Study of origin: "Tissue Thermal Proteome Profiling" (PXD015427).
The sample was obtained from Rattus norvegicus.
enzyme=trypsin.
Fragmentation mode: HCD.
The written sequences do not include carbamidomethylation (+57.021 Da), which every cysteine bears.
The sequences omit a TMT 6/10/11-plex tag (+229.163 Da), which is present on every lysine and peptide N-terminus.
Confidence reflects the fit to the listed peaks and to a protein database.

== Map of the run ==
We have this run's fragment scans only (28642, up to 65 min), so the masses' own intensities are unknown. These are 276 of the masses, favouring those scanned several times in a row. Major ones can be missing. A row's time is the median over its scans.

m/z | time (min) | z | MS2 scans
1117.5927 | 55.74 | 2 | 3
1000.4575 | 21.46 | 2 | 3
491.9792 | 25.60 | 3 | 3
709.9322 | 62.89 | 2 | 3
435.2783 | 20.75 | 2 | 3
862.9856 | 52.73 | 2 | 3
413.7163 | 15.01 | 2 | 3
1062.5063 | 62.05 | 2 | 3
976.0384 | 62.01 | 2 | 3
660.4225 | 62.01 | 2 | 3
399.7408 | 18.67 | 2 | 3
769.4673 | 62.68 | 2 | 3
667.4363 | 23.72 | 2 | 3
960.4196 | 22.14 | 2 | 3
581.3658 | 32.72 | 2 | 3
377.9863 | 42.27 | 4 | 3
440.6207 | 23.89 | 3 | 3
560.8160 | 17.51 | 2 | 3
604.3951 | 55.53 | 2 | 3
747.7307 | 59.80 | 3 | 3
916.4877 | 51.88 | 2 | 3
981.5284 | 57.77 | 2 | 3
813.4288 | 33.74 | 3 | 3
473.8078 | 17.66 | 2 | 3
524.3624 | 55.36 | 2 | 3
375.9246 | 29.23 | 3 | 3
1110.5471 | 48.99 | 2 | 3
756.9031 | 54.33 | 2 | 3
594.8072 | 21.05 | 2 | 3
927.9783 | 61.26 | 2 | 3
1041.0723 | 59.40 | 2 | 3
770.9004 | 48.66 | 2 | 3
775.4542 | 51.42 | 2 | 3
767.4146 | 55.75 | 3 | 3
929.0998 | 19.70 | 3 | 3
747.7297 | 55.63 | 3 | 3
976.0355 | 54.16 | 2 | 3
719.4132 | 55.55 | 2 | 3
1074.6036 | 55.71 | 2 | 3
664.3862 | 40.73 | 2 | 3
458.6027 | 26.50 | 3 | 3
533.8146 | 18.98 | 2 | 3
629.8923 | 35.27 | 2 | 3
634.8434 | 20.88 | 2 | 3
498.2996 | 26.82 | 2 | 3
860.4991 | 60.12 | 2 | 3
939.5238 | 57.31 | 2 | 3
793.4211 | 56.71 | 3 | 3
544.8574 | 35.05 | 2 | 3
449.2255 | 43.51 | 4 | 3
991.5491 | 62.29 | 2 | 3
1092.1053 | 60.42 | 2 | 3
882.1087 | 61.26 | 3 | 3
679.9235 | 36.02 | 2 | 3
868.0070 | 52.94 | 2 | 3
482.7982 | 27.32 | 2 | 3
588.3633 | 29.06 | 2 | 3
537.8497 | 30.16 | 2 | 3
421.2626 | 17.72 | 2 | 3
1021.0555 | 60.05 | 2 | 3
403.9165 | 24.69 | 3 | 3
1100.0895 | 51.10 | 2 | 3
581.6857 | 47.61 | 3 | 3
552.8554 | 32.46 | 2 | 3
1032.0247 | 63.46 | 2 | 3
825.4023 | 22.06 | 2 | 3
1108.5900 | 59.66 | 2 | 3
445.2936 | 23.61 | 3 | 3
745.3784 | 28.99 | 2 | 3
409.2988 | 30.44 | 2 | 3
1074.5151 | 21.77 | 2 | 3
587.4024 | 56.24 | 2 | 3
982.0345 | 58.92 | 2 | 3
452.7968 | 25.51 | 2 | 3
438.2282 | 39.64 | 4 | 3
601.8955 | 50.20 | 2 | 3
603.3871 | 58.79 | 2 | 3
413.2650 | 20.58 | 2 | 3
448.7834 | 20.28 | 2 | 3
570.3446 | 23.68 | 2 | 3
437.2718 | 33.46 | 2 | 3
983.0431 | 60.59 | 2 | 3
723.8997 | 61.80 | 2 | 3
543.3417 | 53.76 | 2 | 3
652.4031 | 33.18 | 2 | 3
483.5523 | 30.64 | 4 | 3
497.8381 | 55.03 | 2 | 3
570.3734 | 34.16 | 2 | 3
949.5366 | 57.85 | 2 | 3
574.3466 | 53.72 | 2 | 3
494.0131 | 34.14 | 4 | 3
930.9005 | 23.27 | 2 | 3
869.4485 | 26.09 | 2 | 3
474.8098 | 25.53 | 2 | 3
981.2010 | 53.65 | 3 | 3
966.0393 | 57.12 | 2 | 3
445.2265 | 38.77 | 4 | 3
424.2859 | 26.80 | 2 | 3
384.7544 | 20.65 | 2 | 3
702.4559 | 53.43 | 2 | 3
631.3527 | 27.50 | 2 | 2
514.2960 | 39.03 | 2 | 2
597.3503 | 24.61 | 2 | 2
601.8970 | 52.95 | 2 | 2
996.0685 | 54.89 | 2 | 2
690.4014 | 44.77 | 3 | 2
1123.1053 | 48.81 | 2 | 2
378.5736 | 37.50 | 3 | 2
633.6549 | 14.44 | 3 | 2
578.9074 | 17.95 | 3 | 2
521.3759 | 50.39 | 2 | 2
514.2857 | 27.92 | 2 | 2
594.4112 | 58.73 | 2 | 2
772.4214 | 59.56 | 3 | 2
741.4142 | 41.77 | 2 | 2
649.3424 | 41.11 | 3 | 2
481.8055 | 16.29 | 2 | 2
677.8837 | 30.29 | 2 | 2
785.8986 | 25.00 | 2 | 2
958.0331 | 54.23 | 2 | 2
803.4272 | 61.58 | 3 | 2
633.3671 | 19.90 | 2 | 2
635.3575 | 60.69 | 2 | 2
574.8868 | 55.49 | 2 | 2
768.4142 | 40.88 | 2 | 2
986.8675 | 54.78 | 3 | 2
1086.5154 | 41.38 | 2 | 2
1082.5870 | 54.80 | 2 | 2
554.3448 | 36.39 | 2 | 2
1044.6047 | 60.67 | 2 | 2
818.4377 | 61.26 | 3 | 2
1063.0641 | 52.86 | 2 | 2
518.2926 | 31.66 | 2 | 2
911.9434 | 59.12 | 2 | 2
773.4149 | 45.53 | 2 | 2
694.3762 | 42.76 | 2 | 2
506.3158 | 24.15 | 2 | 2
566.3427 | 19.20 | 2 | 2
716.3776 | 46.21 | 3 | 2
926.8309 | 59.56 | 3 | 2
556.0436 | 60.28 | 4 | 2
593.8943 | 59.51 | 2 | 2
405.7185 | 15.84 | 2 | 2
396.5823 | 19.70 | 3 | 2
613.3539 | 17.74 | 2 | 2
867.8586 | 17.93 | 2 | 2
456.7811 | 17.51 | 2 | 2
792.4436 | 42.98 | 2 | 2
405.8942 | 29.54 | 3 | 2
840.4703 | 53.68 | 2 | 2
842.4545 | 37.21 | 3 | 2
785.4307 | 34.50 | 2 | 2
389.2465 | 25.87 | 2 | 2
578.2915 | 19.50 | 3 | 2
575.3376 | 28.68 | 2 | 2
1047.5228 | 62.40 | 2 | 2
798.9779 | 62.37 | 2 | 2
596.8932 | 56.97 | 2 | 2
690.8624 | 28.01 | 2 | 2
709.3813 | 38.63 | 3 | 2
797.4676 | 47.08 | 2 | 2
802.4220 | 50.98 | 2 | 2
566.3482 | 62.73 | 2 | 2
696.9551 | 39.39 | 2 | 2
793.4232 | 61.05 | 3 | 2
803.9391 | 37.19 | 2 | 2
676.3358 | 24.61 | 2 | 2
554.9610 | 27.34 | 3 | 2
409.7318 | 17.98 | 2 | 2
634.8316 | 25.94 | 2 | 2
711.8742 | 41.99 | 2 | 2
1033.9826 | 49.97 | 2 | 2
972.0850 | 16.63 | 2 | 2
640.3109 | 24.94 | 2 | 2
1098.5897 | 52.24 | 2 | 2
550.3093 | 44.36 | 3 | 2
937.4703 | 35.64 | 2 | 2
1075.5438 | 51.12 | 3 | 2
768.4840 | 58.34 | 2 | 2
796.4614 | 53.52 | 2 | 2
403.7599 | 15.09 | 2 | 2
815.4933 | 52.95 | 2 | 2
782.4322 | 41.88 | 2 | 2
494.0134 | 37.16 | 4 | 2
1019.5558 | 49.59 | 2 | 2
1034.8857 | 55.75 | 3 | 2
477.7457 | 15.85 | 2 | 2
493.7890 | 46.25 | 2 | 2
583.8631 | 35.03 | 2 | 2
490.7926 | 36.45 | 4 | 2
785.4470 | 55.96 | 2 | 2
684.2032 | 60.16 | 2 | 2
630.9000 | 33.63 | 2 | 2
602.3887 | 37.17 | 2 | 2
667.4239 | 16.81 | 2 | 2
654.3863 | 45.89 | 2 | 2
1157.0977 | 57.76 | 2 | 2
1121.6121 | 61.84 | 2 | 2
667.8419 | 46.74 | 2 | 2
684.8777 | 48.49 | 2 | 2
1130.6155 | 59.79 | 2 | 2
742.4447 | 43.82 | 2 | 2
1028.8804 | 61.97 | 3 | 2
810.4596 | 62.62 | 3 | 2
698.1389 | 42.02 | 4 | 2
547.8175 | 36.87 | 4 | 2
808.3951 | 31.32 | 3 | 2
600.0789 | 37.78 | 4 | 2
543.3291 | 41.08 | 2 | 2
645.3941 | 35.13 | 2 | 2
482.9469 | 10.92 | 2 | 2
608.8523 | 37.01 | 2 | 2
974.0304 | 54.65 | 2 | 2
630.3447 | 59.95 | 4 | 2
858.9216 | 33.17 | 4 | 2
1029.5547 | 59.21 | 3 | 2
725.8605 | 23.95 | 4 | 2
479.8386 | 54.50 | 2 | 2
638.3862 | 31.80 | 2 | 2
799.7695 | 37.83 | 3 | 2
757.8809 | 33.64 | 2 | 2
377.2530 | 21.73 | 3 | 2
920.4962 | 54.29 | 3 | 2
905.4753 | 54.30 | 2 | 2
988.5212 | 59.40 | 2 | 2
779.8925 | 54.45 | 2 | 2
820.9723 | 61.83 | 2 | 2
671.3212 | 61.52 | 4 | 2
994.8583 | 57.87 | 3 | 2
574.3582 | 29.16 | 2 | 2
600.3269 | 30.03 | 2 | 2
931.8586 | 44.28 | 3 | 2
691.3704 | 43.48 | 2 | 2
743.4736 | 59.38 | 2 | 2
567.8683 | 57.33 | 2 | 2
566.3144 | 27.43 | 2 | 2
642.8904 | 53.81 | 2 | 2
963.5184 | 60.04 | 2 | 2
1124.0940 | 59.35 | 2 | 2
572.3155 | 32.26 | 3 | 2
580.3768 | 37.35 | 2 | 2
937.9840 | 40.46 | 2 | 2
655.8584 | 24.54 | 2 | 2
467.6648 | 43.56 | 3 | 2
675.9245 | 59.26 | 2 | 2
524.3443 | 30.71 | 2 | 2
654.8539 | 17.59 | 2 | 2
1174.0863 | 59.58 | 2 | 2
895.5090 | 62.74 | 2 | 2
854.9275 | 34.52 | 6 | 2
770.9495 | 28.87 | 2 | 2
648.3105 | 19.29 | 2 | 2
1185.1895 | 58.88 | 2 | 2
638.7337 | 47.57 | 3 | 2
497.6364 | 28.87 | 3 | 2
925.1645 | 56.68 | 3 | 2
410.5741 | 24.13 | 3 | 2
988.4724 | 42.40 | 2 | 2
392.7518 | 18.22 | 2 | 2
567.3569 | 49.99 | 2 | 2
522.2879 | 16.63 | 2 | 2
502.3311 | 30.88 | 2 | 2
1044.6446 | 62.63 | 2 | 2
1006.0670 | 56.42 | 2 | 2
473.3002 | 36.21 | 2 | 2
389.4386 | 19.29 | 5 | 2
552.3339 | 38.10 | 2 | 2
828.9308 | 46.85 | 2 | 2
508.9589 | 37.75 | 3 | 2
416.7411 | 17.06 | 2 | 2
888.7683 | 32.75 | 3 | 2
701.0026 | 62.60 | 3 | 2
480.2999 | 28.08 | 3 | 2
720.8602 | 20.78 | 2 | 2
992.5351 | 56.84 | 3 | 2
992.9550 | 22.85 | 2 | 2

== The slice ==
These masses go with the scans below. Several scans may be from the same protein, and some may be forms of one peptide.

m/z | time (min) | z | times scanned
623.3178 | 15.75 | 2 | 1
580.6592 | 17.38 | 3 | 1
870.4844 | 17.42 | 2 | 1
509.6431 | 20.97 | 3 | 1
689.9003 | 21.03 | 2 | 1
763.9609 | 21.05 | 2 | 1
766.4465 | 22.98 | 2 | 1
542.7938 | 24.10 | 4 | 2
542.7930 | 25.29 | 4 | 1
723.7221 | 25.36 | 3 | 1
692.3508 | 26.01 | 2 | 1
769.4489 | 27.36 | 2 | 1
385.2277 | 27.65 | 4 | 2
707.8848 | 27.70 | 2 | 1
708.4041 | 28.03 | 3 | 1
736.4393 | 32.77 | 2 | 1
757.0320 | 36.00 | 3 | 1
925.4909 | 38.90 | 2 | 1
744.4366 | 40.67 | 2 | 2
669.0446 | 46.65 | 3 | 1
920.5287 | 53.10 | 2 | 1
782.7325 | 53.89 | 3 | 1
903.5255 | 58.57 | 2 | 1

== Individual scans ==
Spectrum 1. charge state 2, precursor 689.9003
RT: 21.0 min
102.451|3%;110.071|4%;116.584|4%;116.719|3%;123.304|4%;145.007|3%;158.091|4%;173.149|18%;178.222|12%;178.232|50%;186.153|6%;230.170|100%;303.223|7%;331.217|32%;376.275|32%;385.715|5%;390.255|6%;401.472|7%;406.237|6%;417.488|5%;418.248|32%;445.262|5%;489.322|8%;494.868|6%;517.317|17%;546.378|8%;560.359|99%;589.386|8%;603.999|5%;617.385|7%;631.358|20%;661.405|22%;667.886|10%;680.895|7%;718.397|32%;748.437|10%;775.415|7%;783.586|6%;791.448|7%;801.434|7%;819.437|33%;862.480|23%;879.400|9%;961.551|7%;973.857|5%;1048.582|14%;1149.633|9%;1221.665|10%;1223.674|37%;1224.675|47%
Assignment: TSVNSTPSK
How sure: confident, 99%
Assignments: whole tag at 230.170, a1 at 303.223, b1 at 331.217, y1 at 376.275, a2 at 390.255, b2 at 418.248, a3 at 489.322, b3 at 517.317, y3 at 560.359, b4 at 631.358, y4 at 661.405, parent-H2O++ at 680.895, b5 at 718.397, y5 at 748.437, a6 at 791.448, b6-H2O at 801.434, b6 at 819.437, y6 at 862.480, y7 at 961.551, y8 at 1048.582

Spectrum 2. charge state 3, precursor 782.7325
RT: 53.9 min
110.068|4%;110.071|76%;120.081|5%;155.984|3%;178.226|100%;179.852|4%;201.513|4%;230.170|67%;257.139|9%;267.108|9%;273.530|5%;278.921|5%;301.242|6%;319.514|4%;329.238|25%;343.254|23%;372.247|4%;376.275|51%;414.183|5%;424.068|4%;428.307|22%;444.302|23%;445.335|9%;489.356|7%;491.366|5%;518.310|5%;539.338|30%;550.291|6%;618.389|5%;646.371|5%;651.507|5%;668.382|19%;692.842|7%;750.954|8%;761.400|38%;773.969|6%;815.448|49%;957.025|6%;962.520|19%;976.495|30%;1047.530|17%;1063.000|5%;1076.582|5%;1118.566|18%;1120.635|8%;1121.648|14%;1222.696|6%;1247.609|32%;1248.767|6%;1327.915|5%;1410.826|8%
Assignment: VVW(+31.99)DSQAAEHFFEYK
How sure: probable, 90%
Assignments: immonium H at 110.071, immonium F at 120.081, whole tag at 230.170, internal EH at 267.108, a1 at 301.242, b1 at 329.238, y1 at 376.275, b2 at 428.307, y2 at 539.338, y6++ at 550.291, b3 at 646.371, y3 at 668.382, b10++ at 692.842, b4 at 761.400, y4 at 815.448, y5 at 962.520, b6 at 976.495, b7 at 1047.530, b8 at 1118.566, b9 at 1247.609

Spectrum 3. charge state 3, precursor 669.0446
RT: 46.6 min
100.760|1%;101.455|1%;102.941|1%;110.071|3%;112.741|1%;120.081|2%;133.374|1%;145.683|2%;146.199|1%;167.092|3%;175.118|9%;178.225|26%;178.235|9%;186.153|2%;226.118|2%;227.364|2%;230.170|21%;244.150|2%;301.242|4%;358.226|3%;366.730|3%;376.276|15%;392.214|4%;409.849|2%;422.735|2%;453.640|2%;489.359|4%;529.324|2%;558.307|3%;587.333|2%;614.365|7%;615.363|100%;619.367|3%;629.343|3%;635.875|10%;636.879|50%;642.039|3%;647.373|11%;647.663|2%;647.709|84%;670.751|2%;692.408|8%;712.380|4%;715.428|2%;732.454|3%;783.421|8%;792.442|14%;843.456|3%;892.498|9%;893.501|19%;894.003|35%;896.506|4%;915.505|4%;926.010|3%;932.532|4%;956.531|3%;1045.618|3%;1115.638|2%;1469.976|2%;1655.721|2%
Assignment: QAEAM(+15.99)ALLAEAERK
How sure: confident, 99%
Assignments: whole tag at 230.170, b1 at 358.226, y4++ at 366.730, y1 at 376.276, y5-NH3++ at 422.735, b3 at 558.307, b4 at 629.343, parent-CH4SO+++ at 647.709, b5-CH4SO at 712.380, y4-NH3 at 715.428, y4 at 732.454, b6-CH4SO at 783.421, b7-CH4SO at 896.506, y6-NH3 at 915.505, y6 at 932.532, y7 at 1045.618

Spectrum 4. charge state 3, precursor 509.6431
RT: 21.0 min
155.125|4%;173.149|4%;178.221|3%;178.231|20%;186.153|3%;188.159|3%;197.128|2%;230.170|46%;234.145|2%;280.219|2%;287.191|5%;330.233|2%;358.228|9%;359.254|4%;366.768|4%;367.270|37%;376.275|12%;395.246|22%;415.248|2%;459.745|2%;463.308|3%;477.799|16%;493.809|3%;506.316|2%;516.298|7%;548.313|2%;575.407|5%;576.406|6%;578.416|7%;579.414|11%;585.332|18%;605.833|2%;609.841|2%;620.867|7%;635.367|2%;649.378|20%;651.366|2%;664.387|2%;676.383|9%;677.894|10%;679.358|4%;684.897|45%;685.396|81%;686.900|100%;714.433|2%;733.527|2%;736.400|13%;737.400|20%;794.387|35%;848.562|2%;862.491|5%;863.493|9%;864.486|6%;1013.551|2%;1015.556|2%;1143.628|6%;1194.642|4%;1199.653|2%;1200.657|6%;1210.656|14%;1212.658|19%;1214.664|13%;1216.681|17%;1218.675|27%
Assignment: GAGTYDKK
How sure: confident, 99%
Assignments: whole tag at 230.170, b1 at 287.191, a2 at 330.233, b2 at 358.228, y2++ at 367.270, y1 at 376.275, b3 at 415.248, y4++ at 506.316, b4 at 516.298, y7++ at 620.867, a5 at 651.366, b5 at 679.358, y2 at 733.527, b6 at 794.387, y3 at 848.562

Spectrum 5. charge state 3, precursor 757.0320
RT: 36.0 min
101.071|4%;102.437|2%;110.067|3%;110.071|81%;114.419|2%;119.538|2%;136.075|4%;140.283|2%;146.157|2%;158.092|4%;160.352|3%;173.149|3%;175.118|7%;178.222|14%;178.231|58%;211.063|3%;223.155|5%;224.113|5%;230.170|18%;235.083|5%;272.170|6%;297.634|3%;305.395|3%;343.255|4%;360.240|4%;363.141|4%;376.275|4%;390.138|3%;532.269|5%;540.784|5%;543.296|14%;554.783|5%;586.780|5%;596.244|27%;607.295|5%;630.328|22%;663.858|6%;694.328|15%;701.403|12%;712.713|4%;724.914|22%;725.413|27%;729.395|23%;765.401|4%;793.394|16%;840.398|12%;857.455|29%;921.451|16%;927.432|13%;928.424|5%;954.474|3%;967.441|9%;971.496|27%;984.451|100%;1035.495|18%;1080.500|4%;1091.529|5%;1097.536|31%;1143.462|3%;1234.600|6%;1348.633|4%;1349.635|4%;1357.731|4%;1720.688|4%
Assignment: M(+15.99)TESVQNHIGSLNW(+31.99)GYR
How sure: probable, 85%
Runners-up: none of these [unlikely, 15%]
Assignments: immonium Q at 101.071, immonium H at 110.071, immonium Y at 136.075, y1-NH3 at 158.092, y1 at 175.118, whole tag at 230.170, internal NW(+31.99)G at 390.138, b3-CH4SO at 543.296, b8++ at 586.780, y4-NH3 at 596.244, b3 at 607.295, b4-CH4SO at 630.328, b4 at 694.328, b5-CH4SO at 729.395, a5 at 765.401, b5 at 793.394, y6 at 840.398, b6-CH4SO at 857.455, b6 at 921.451, y7 at 927.432, b7-CH4SO at 971.496, y8 at 984.451, b7 at 1035.495, y9-NH3 at 1080.500, y9 at 1097.536, y10 at 1234.600, y11 at 1348.633, y11 iso1 at 1349.635

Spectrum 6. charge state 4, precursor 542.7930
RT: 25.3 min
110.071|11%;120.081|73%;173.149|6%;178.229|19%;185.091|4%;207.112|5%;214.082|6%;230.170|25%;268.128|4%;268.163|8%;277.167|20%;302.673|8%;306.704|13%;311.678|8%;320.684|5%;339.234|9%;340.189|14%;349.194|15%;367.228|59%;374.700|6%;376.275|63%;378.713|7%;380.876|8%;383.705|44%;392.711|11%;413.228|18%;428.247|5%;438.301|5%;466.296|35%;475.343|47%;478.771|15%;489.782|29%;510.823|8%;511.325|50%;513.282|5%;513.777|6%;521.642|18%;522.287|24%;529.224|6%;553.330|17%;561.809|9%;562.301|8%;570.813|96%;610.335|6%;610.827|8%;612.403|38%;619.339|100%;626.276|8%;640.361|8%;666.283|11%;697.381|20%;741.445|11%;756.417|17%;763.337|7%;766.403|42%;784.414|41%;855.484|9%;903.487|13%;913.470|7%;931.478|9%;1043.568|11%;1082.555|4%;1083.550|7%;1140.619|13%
Assignment: HVSSGSFPPSTNEHVK
How sure: confident, 99%
Assignments: immonium H at 110.071, immonium F at 120.081, internal PS at 185.091, whole tag at 230.170, b3-H2O++ at 268.163, b3++ at 277.167, y3++ at 306.704, b4-H2O++ at 311.678, b4++ at 320.684, a1 at 339.234, b5-H2O++ at 340.189, b5++ at 349.194, b1 at 367.228, y1 at 376.275, y8+++ at 380.876, b6-H2O++ at 383.705, b6++ at 392.711, y9+++ at 413.228, y5++ at 428.247, a2 at 438.301, b2 at 466.296, y2 at 475.343, y6++ at 478.771, y7-H2O++ at 513.282, y7-NH3++ at 513.777, y7++ at 522.287, internal PSTNE at 529.224, b3 at 553.330, y8-H2O++ at 561.809, y8-NH3++ at 562.301, y8++ at 570.813, y9-H2O++ at 610.335, y9-NH3++ at 610.827, y3 at 612.403, y9++ at 619.339, internal PPSTNE at 626.276, b4 at 640.361, internal PSTNEH at 666.283, b5 at 697.381, y4 at 741.445, a6 at 756.417, b6-H2O at 766.403, b6 at 784.414, y5 at 855.484, a7 at 903.487, b7-H2O at 913.470, b7 at 931.478, y7 at 1043.568, y8 at 1140.619

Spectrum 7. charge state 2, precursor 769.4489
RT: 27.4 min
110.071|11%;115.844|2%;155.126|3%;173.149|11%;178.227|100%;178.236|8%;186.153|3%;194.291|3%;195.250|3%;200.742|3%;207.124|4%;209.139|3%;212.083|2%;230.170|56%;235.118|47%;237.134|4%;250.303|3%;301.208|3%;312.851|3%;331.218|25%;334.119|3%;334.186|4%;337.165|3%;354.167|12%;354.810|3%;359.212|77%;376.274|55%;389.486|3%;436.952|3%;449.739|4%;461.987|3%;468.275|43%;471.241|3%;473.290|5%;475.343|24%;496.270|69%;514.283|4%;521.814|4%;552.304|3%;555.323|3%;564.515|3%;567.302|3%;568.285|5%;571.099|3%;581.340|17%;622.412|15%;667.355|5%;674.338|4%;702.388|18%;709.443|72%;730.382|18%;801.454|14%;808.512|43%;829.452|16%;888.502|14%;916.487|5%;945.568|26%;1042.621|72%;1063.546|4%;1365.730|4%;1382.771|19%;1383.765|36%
Assignment: EHPHVSFVK
How sure: confident, 99%
Assignments: immonium H at 110.071, internal HP-CO at 207.124, internal HV-CO at 209.139, whole tag at 230.170, internal HP at 235.118, internal HV at 237.134, a1 at 331.218, internal PHV at 334.186, b1 at 359.212, y1 at 376.274, b6-H2O++ at 449.739, a2 at 468.275, y6++ at 473.290, y2 at 475.343, b2 at 496.270, y7++ at 521.814, internal PHVSF at 568.285, y8-H2O++ at 581.340, y3 at 622.412, internal PHVSFV at 667.355, a4 at 702.388, y4 at 709.443, b4 at 730.382, a5 at 801.454, y5 at 808.512, b5 at 829.452, b6 at 916.487, y6 at 945.568, y7 at 1042.621, b7 at 1063.546

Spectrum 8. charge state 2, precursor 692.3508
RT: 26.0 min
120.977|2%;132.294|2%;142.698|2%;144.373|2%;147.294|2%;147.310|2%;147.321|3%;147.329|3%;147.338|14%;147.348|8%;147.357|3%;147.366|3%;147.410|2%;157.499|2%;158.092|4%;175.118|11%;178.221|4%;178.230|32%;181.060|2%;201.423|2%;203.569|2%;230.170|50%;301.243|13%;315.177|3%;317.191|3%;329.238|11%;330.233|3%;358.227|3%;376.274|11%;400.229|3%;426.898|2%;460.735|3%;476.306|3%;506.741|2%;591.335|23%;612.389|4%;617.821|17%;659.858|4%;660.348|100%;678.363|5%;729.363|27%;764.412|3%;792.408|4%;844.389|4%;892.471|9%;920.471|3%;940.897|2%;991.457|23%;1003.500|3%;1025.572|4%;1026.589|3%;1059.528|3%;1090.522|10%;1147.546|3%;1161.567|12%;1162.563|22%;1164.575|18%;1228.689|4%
Assignment: VFDSNQM(+15.99)AAR
How sure: probable, 90%
Assignments: y1-NH3 at 158.092, y1 at 175.118, whole tag at 230.170, a1 at 301.243, y3 at 317.191, b1 at 329.238, y4-CH4SO at 400.229, b2 at 476.306, b3 at 591.335, b4-H2O at 660.348, b4 at 678.363, y7-CH4SO at 729.363, a5 at 764.412, b5 at 792.408, y8-CH4SO at 844.389, a6 at 892.471, b6 at 920.471, y9-CH4SO at 991.457, b7-CH4SO at 1003.500

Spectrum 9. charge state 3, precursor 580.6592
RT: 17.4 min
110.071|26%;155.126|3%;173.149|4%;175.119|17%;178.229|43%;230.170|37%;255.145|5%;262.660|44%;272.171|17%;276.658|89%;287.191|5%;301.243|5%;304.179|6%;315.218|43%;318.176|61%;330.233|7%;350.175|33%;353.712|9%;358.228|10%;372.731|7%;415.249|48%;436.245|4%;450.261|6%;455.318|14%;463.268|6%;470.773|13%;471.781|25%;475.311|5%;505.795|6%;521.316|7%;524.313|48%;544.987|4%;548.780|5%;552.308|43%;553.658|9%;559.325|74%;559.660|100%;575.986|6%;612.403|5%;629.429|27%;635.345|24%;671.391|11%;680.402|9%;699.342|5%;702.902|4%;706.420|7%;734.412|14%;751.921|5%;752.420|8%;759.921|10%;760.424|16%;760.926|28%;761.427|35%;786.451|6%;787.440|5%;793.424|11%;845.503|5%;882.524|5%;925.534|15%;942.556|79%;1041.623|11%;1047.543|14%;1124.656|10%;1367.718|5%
Assignment: GAGHM(+15.99)VPTDKPR
How sure: confident, 99%
Assignments: immonium H at 110.071, y1 at 175.119, whole tag at 230.170, y2-NH3 at 255.145, y2 at 272.171, b4++ at 276.658, b1 at 287.191, y3++ at 315.218, a2 at 330.233, b5++ at 350.175, b2 at 358.228, y4++ at 372.731, b3 at 415.249, internal KP at 455.318, y6-NH3++ at 463.268, y6++ at 471.781, y7++ at 521.316, a4 at 524.313, b4 at 552.308, parent-CH4SO+++ at 559.325, parent-CH4SO+++ iso1 at 559.660, y3-NH3 at 612.403, y3 at 629.429, b5-CH4SO at 635.345, internal PTDK at 671.391, b5 at 699.342, b6-CH4SO at 734.412, y5 at 845.503, y6-NH3 at 925.534, y6 at 942.556, y7 at 1041.623, b9-CH4SO at 1047.543, y8-CH4SO at 1124.656

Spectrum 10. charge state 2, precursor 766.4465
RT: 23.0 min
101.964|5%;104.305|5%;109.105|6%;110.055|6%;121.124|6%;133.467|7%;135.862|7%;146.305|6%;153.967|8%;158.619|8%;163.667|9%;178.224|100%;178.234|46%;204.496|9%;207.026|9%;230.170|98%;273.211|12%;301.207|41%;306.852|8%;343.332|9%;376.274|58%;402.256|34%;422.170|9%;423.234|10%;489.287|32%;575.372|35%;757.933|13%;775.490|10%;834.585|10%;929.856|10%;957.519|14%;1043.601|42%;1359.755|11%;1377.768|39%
Assignment: ATSPGNTVAQK
How sure: confident, 99%
Assignments: whole tag at 230.170, a1 at 273.211, b1 at 301.207, y1 at 376.274, b2 at 402.256, b3 at 489.287, y3 at 575.372, parent-NH3++ at 757.933, y5 at 775.490, b8 at 957.519, y8 at 1043.601

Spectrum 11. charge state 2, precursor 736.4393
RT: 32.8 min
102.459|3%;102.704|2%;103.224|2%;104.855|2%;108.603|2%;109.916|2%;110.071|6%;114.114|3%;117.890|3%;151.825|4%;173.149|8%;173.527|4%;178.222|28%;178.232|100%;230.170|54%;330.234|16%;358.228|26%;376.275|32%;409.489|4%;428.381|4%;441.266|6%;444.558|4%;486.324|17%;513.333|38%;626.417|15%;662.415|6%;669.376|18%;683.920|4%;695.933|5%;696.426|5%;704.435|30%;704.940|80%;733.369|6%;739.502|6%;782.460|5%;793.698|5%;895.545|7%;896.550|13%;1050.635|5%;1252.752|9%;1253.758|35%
Assignment: QM(+15.99)VEILHK
How sure: confident, 99%
Assignments: immonium H at 110.071, whole tag at 230.170, a1 at 330.234, b1 at 358.228, y1 at 376.275, b2-CH4SO at 441.266, y2 at 513.333, y3 at 626.417, b4-CH4SO at 669.376, parent-CH4SO++ at 704.435, b4 at 733.369, y4 at 739.502, b5-CH4SO at 782.460, b6-CH4SO at 895.545

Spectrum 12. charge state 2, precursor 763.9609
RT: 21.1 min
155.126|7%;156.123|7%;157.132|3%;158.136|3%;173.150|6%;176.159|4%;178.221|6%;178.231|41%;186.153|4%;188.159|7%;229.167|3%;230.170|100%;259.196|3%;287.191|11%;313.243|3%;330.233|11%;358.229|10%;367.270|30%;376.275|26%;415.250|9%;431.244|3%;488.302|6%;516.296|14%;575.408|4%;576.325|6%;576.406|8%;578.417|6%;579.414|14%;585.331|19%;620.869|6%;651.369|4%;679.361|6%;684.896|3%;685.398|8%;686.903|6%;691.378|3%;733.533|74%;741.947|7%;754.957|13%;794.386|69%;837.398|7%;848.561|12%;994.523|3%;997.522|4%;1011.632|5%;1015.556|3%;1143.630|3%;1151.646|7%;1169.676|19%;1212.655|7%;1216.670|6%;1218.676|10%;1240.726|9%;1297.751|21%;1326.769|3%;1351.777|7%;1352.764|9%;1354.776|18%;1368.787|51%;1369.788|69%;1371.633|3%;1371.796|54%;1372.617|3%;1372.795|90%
The same neutral mass as scan 4, at another charge and at about the same time. Recurring here: that scan's b3, b4, b5, b6, y1, y2, y3 and y7++.
Assignment: GAGTYDKK
How sure: confident, 99%
Assignments: whole tag at 230.170, a1 at 259.196, b1 at 287.191, a2 at 330.233, b2 at 358.229, y1 at 376.275, b3 at 415.250, a4 at 488.302, b4 at 516.296, b7++ at 576.325, y7++ at 620.869, a5 at 651.369, b5 at 679.361, y2 at 733.533, parent-H2O++ at 754.957, b6 at 794.386, y3 at 848.561, y4 at 1011.632, b7 at 1151.646, y7 at 1240.726

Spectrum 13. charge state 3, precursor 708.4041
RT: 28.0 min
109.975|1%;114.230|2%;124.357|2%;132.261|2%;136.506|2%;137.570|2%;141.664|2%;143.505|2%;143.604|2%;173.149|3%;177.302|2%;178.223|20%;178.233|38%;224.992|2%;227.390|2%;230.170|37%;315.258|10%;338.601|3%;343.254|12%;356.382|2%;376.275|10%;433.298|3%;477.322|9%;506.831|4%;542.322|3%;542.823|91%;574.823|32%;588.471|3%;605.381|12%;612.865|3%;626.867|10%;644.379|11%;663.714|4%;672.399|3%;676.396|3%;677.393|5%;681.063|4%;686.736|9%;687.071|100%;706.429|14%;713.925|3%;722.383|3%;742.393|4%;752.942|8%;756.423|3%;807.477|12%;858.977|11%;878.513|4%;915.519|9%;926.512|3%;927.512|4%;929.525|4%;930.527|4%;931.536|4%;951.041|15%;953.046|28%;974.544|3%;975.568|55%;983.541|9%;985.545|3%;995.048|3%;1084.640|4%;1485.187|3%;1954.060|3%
Assignment: LM(+15.99)EGKDPATTGATK
How sure: confident, 99%
Assignments: whole tag at 230.170, a1 at 315.258, b1 at 343.254, y1 at 376.275, y2 at 477.322, b6++ at 574.823, y4 at 605.381, parent-CH4SO+++ at 687.071, y5 at 706.429, y11++ at 752.942, y6 at 807.477, y7 at 878.513, y8 at 975.568, b6-CH4SO at 1084.640

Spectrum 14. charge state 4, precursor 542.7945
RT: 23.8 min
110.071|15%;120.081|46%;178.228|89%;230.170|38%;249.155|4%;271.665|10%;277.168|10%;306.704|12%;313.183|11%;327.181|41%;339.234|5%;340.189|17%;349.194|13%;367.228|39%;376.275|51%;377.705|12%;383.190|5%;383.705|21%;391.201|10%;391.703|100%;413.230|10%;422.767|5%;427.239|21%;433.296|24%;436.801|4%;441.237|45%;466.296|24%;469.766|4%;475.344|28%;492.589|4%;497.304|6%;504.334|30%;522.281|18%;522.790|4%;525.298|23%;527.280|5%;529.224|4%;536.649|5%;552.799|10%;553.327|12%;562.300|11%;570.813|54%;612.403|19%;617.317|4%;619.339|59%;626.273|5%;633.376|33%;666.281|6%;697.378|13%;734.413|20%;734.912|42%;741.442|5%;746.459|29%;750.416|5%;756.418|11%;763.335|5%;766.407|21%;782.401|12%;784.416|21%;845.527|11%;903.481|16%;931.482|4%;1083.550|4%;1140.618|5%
Same precursor as scan 6, but 2 min earlier. Shared peaks include scan 6's y2, y3, y3++, y4, y8, y8++, y9++ and y9+++.
Assignment: HVSSGSFPPSTNEHVK
How sure: confident, 99%
Assignments: immonium H at 110.071, immonium F at 120.081, whole tag at 230.170, b3++ at 277.168, y3++ at 306.704, a1 at 339.234, b5-H2O++ at 340.189, b5++ at 349.194, b1 at 367.228, y1 at 376.275, internal PPST at 383.190, b6-H2O++ at 383.705, y9+++ at 413.230, b2 at 466.296, y6-H2O++ at 469.766, y2 at 475.344, internal PSTNE at 529.224, b3 at 553.327, y8-NH3++ at 562.300, y8++ at 570.813, y3 at 612.403, y9++ at 619.339, internal PPSTNE at 626.273, internal PSTNEH at 666.281, b5 at 697.378, y4 at 741.442, a6 at 756.418, b6-H2O at 766.407, b6 at 784.416, a7 at 903.481, b7 at 931.482, y8 at 1140.618

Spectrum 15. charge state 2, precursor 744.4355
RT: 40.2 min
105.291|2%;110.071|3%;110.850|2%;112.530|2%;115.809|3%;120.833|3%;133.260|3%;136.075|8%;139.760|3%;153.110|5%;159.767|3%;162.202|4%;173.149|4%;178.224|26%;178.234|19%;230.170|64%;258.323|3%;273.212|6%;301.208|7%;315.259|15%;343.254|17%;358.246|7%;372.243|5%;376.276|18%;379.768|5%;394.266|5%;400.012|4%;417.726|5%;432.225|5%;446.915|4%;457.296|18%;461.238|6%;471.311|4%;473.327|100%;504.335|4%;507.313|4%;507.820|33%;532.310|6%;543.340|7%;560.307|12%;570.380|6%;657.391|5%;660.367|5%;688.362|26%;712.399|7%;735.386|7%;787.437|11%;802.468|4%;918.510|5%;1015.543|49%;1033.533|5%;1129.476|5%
Assignment: ACVQVLDPK
How sure: confident, 99%
Assignments: whole tag at 230.170, a1 at 273.212, b1 at 301.208, y1 at 376.276, b2 at 461.238, y2 at 473.327, a3 at 532.310, b3 at 560.307, a4 at 660.367, b4 at 688.362, b5 at 787.437, b7 at 1015.543

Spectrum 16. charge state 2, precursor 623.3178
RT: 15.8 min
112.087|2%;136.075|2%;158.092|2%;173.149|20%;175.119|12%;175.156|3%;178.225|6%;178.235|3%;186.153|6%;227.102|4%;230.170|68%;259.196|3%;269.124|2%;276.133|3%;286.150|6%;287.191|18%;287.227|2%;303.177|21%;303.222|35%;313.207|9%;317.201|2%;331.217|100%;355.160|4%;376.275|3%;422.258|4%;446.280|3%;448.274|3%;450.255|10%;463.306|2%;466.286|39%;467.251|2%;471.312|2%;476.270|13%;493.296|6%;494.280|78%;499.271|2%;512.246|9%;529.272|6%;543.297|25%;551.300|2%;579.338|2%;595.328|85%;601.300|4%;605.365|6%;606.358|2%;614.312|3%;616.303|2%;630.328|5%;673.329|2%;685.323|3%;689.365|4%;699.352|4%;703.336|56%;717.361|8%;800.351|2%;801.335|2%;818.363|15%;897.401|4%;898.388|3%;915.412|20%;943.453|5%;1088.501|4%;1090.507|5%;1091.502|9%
Assignment: TPN(+0.98)SSPEQR
How sure: confident, 99%
Assignments: immonium R-NH3 at 112.087, y1-NH3 at 158.092, y1 at 175.119, internal PE at 227.102, whole tag at 230.170, y2-NH3 at 286.150, y2 at 303.177, a1 at 303.222, b1 at 331.217, internal PEQ at 355.160, y4-NH3 at 512.246, y4 at 529.272, b3 at 543.297, parent-H2O++ at 614.312, y5 at 616.303, b4 at 630.328, y6-H2O at 685.323, a5 at 689.365, b5-H2O at 699.352, y6 at 703.336, b5 at 717.361, y7-H2O at 800.351, y7-NH3 at 801.335, y7 at 818.363, y8-H2O at 897.401, y8-NH3 at 898.388, y8 at 915.412, b7 at 943.453

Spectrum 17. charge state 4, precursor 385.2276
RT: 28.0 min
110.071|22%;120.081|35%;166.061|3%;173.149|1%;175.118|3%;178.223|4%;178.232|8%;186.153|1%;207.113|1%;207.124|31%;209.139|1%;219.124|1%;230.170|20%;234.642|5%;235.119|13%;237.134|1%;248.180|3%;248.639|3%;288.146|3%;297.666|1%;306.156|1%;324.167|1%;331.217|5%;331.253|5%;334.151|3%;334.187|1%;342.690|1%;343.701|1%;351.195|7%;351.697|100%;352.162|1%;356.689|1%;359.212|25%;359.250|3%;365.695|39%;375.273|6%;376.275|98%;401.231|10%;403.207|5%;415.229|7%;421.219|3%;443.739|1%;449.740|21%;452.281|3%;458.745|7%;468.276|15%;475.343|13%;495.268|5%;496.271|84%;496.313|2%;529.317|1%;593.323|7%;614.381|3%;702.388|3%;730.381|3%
The same neutral mass as scan 7, in a different charge state. The peaks in common include scan 7's b1, b2, b4, y1 and y2.
Assignment: EHPHVSFVK
How sure: confident, 99%
Assignments: immonium H at 110.071, immonium F at 120.081, internal HP-CO at 207.124, internal HV-CO at 209.139, whole tag at 230.170, internal HP at 235.119, internal HV at 237.134, b2++ at 248.639, internal HVS-H2O at 306.156, internal HVS at 324.167, a1 at 331.217, internal PHV at 334.187, b4-H2O++ at 356.689, b1 at 359.212, y1-NH3 at 359.250, b4++ at 365.695, y1 at 376.275, b5++ at 415.229, internal PHVS at 421.219, b6-H2O++ at 449.740, b6++ at 458.745, a2 at 468.276, y2 at 475.343, b2 at 496.271, b3 at 593.323, a4 at 702.388, b4 at 730.381

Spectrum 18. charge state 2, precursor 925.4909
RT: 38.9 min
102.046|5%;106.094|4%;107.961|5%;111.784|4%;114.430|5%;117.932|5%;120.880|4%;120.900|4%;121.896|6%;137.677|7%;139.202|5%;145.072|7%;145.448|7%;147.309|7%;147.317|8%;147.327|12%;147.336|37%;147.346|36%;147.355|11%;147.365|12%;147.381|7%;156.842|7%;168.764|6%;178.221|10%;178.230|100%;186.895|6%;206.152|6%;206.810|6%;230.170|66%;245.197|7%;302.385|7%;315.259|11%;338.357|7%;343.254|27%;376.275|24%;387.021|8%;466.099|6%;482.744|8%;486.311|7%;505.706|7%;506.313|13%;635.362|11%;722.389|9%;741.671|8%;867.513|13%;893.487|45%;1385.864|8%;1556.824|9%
Assignment: LYESM(+15.99)NSQYLK
How sure: confident, 99%
Assignments: whole tag at 230.170, a1 at 315.259, b1 at 343.254, y1 at 376.275, b2 at 506.313, b3 at 635.362, b4 at 722.389, y5 at 867.513, parent-CH4SO++ at 893.487

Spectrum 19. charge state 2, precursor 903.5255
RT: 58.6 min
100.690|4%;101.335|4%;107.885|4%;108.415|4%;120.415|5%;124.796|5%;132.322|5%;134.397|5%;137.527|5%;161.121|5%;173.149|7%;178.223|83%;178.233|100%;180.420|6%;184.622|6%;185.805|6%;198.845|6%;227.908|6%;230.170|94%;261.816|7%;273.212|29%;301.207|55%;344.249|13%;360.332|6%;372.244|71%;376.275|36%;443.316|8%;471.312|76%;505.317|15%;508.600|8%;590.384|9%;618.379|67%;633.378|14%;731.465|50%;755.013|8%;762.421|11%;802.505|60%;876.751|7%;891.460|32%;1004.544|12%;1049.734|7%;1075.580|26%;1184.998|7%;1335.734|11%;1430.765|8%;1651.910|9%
Assignment: AAVFLALEEQEK
How sure: confident, 99%
Assignments: whole tag at 230.170, a1 at 273.212, b1 at 301.207, a2 at 344.249, b2 at 372.244, y1 at 376.275, a3 at 443.316, b3 at 471.312, y2 at 505.317, a4 at 590.384, b4 at 618.379, y3 at 633.378, b5 at 731.465, y4 at 762.421, b6 at 802.505, y5 at 891.460, y6 at 1004.544, y7 at 1075.580, y9 at 1335.734, b11 at 1430.765

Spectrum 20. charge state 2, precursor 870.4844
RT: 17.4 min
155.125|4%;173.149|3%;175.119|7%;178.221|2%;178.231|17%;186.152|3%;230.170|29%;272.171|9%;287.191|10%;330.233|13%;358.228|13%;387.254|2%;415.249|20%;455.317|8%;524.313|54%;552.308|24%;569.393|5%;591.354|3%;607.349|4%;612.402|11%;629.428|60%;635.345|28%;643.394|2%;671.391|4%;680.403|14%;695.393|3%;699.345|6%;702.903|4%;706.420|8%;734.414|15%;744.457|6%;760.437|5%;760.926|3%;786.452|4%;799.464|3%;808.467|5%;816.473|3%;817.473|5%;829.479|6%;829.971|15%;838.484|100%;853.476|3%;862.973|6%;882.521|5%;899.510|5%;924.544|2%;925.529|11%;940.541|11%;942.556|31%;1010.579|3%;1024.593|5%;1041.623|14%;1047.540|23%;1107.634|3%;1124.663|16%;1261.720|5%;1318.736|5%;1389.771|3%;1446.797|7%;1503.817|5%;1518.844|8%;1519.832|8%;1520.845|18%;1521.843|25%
Same neutral mass as scan 9, in a different charge state and at about the same time. The peaks in common include scan 9's b3, b4, b5, y1, y2, y3, y6 and y7.
Assignment: GAGHM(+15.99)VPTDKPR
How sure: confident, 99%
Assignments: y1 at 175.119, whole tag at 230.170, y2 at 272.171, b1 at 287.191, a2 at 330.233, b2 at 358.228, a3 at 387.254, b3 at 415.249, a4 at 524.313, b4 at 552.308, y3-NH3 at 612.402, y3 at 629.428, b5-CH4SO at 635.345, internal PTDK at 671.391, b5 at 699.345, b6-CH4SO at 734.414, y4 at 744.457, parent-CH4SO++ at 838.484, y6-H2O at 924.544, y6-NH3 at 925.529, y6 at 942.556, y7-NH3 at 1024.593, y7 at 1041.623, b9-CH4SO at 1047.540, y8-CH4SO at 1124.663, y9-CH4SO at 1261.720, y10-CH4SO at 1318.736, y11-CH4SO at 1389.771

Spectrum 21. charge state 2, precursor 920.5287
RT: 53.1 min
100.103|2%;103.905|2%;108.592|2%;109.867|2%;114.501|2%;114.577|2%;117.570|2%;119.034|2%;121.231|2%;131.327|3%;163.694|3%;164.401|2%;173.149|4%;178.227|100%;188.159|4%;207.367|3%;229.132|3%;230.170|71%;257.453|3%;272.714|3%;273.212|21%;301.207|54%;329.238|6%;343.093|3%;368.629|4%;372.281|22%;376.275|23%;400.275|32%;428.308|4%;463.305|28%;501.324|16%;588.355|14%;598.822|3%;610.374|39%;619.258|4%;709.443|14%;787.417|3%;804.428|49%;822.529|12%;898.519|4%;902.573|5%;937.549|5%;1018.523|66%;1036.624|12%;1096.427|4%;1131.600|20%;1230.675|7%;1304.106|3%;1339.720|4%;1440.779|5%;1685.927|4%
Assignment: AVTSTDVDIVFSK
How sure: confident, 99%
Assignments: whole tag at 230.170, a1 at 273.212, b1 at 301.207, a2 at 372.281, y1 at 376.275, b2 at 400.275, y2 at 463.305, b3 at 501.324, b4 at 588.355, y3 at 610.374, y4 at 709.443, b6 at 804.428, y5 at 822.529, y6 at 937.549, b8 at 1018.523, y7 at 1036.624, b9 at 1131.600, b10 at 1230.675, y10 at 1339.720, y11 at 1440.779

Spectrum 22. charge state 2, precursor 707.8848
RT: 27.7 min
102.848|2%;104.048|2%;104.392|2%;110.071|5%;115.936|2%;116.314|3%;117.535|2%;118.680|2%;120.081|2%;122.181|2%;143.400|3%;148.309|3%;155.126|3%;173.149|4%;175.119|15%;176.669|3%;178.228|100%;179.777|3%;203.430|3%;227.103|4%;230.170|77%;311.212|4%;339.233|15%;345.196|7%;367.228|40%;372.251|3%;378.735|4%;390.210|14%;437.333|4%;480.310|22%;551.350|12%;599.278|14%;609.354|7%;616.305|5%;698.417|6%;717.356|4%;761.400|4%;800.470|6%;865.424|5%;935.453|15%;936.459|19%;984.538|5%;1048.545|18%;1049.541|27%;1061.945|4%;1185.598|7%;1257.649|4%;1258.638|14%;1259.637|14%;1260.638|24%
Assignment: HIAFTPESQR
How sure: confident, 99%
Assignments: immonium H at 110.071, immonium F at 120.081, y1 at 175.119, whole tag at 230.170, a1 at 339.233, b1 at 367.228, y3 at 390.210, b2 at 480.310, b3 at 551.350, y5-NH3 at 599.278, y5 at 616.305, b4 at 698.417, y6 at 717.356, y8 at 935.453, y9 at 1048.545

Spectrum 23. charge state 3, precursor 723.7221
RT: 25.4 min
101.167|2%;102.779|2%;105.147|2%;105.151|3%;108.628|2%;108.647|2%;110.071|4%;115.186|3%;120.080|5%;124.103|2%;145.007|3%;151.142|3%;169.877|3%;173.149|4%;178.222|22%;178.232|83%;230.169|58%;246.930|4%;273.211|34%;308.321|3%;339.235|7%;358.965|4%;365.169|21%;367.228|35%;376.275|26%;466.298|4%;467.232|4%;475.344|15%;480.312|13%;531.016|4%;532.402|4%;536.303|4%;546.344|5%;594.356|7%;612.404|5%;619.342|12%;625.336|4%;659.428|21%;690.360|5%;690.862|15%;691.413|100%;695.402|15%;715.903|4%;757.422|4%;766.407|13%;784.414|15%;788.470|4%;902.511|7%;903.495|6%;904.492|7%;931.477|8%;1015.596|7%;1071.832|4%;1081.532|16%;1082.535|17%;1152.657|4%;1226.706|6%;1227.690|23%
Assignment: HVSSGSFPPSTNEHVK with an M+1 precursor
How sure: probable, 90%
Assignments: immonium H at 110.071, immonium F at 120.080, whole tag at 230.169, a1 at 339.235, b1 at 367.228, y1 at 376.275, b2 at 466.298, y2 at 475.344, y3 at 612.404, y9++ at 619.342, b6-H2O at 766.407, b6 at 784.414, b7 at 931.477

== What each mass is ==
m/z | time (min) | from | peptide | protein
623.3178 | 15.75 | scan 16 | TPN(+0.98)SSPEQR | Ppp6r3
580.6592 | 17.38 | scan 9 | GAGHM(+15.99)VPTDKPR | Ctsa
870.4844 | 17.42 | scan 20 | GAGHM(+15.99)VPTDKPR | Ctsa
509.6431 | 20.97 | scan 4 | GAGTYDKK | Tppp2
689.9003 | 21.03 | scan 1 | TSVNSTPSK | Cep43
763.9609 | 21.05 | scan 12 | GAGTYDKK | Tppp2
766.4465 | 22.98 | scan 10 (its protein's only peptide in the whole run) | ATSPGNTVAQK | Spata31d1 (rests on one peptide)
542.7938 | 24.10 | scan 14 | HVSSGSFPPSTNEHVK | Glrx3
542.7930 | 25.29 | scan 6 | HVSSGSFPPSTNEHVK | Glrx3
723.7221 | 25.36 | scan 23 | HVSSGSFPPSTNEHVK with an M+1 precursor | Glrx3
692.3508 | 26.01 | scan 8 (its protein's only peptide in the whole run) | VFDSNQM(+15.99)AAR | Zc2hc1b (rests on one peptide)
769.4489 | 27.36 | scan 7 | EHPHVSFVK | Glrx3
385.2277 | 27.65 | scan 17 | EHPHVSFVK | Glrx3
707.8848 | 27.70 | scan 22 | HIAFTPESQR | Ppp6r3
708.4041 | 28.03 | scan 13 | LM(+15.99)EGKDPATTGATK | Tppp2
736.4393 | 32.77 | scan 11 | QM(+15.99)VEILHK | Glrx3
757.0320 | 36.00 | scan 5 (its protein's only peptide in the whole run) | M(+15.99)TESVQNHIGSLNW(+31.99)GYR | Txnrd1 (rests on one peptide)
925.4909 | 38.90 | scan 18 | LYESM(+15.99)NSQYLK | Ctsa
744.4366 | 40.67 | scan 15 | ACVQVLDPK | Chid1
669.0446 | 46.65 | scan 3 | QAEAM(+15.99)ALLAEAERK | Napa
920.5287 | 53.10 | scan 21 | AVTSTDVDIVFSK | Tppp2
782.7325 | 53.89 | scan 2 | VVW(+31.99)DSQAAEHFFEYK | Chid1
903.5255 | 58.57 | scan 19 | AAVFLALEEQEK | Cep43

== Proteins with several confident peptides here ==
- Scans 1 and 19: 2 peptides of Centrosomal protein 43 (Cep43, Q4V7C1). These scans cover residues 39-50 and 165-173 of its 399 residues.
- Scans 2 and 15: 2 peptides of Chitinase domain-containing protein 1 (Chid1, A0JPQ9). These scans cover residues 280-288 and 332-346 of its 393 residues.
- Scans 4, 12, 13 and 21: 3 peptides of Similar to chromosome 14 open reading frame 8 (Predicted) (Tppp2, A6KEE8). These scans cover residues 44-56, 97-110 and 161-168 of its 170 residues.
- Scans 6, 7, 11, 14, 17 and 23: 3 peptides of Glutaredoxin-3 (Glrx3, Q9JLZ1). These scans cover residues 61-69, 117-132 and 166-173 of its 337 residues.
- Scans 9, 18 and 20: 2 peptides of Carboxypeptidase (Ctsa, A6JXC2). These scans cover residues 386-396 and 467-478 of its 493 residues.
- Scans 16 and 22: 2 peptides of Protein phosphatase 6, regulatory subunit 3 (Ppp6r3, A0ABK0LZ23). These scans cover residues 627-636 and 855-863 of its 879 residues.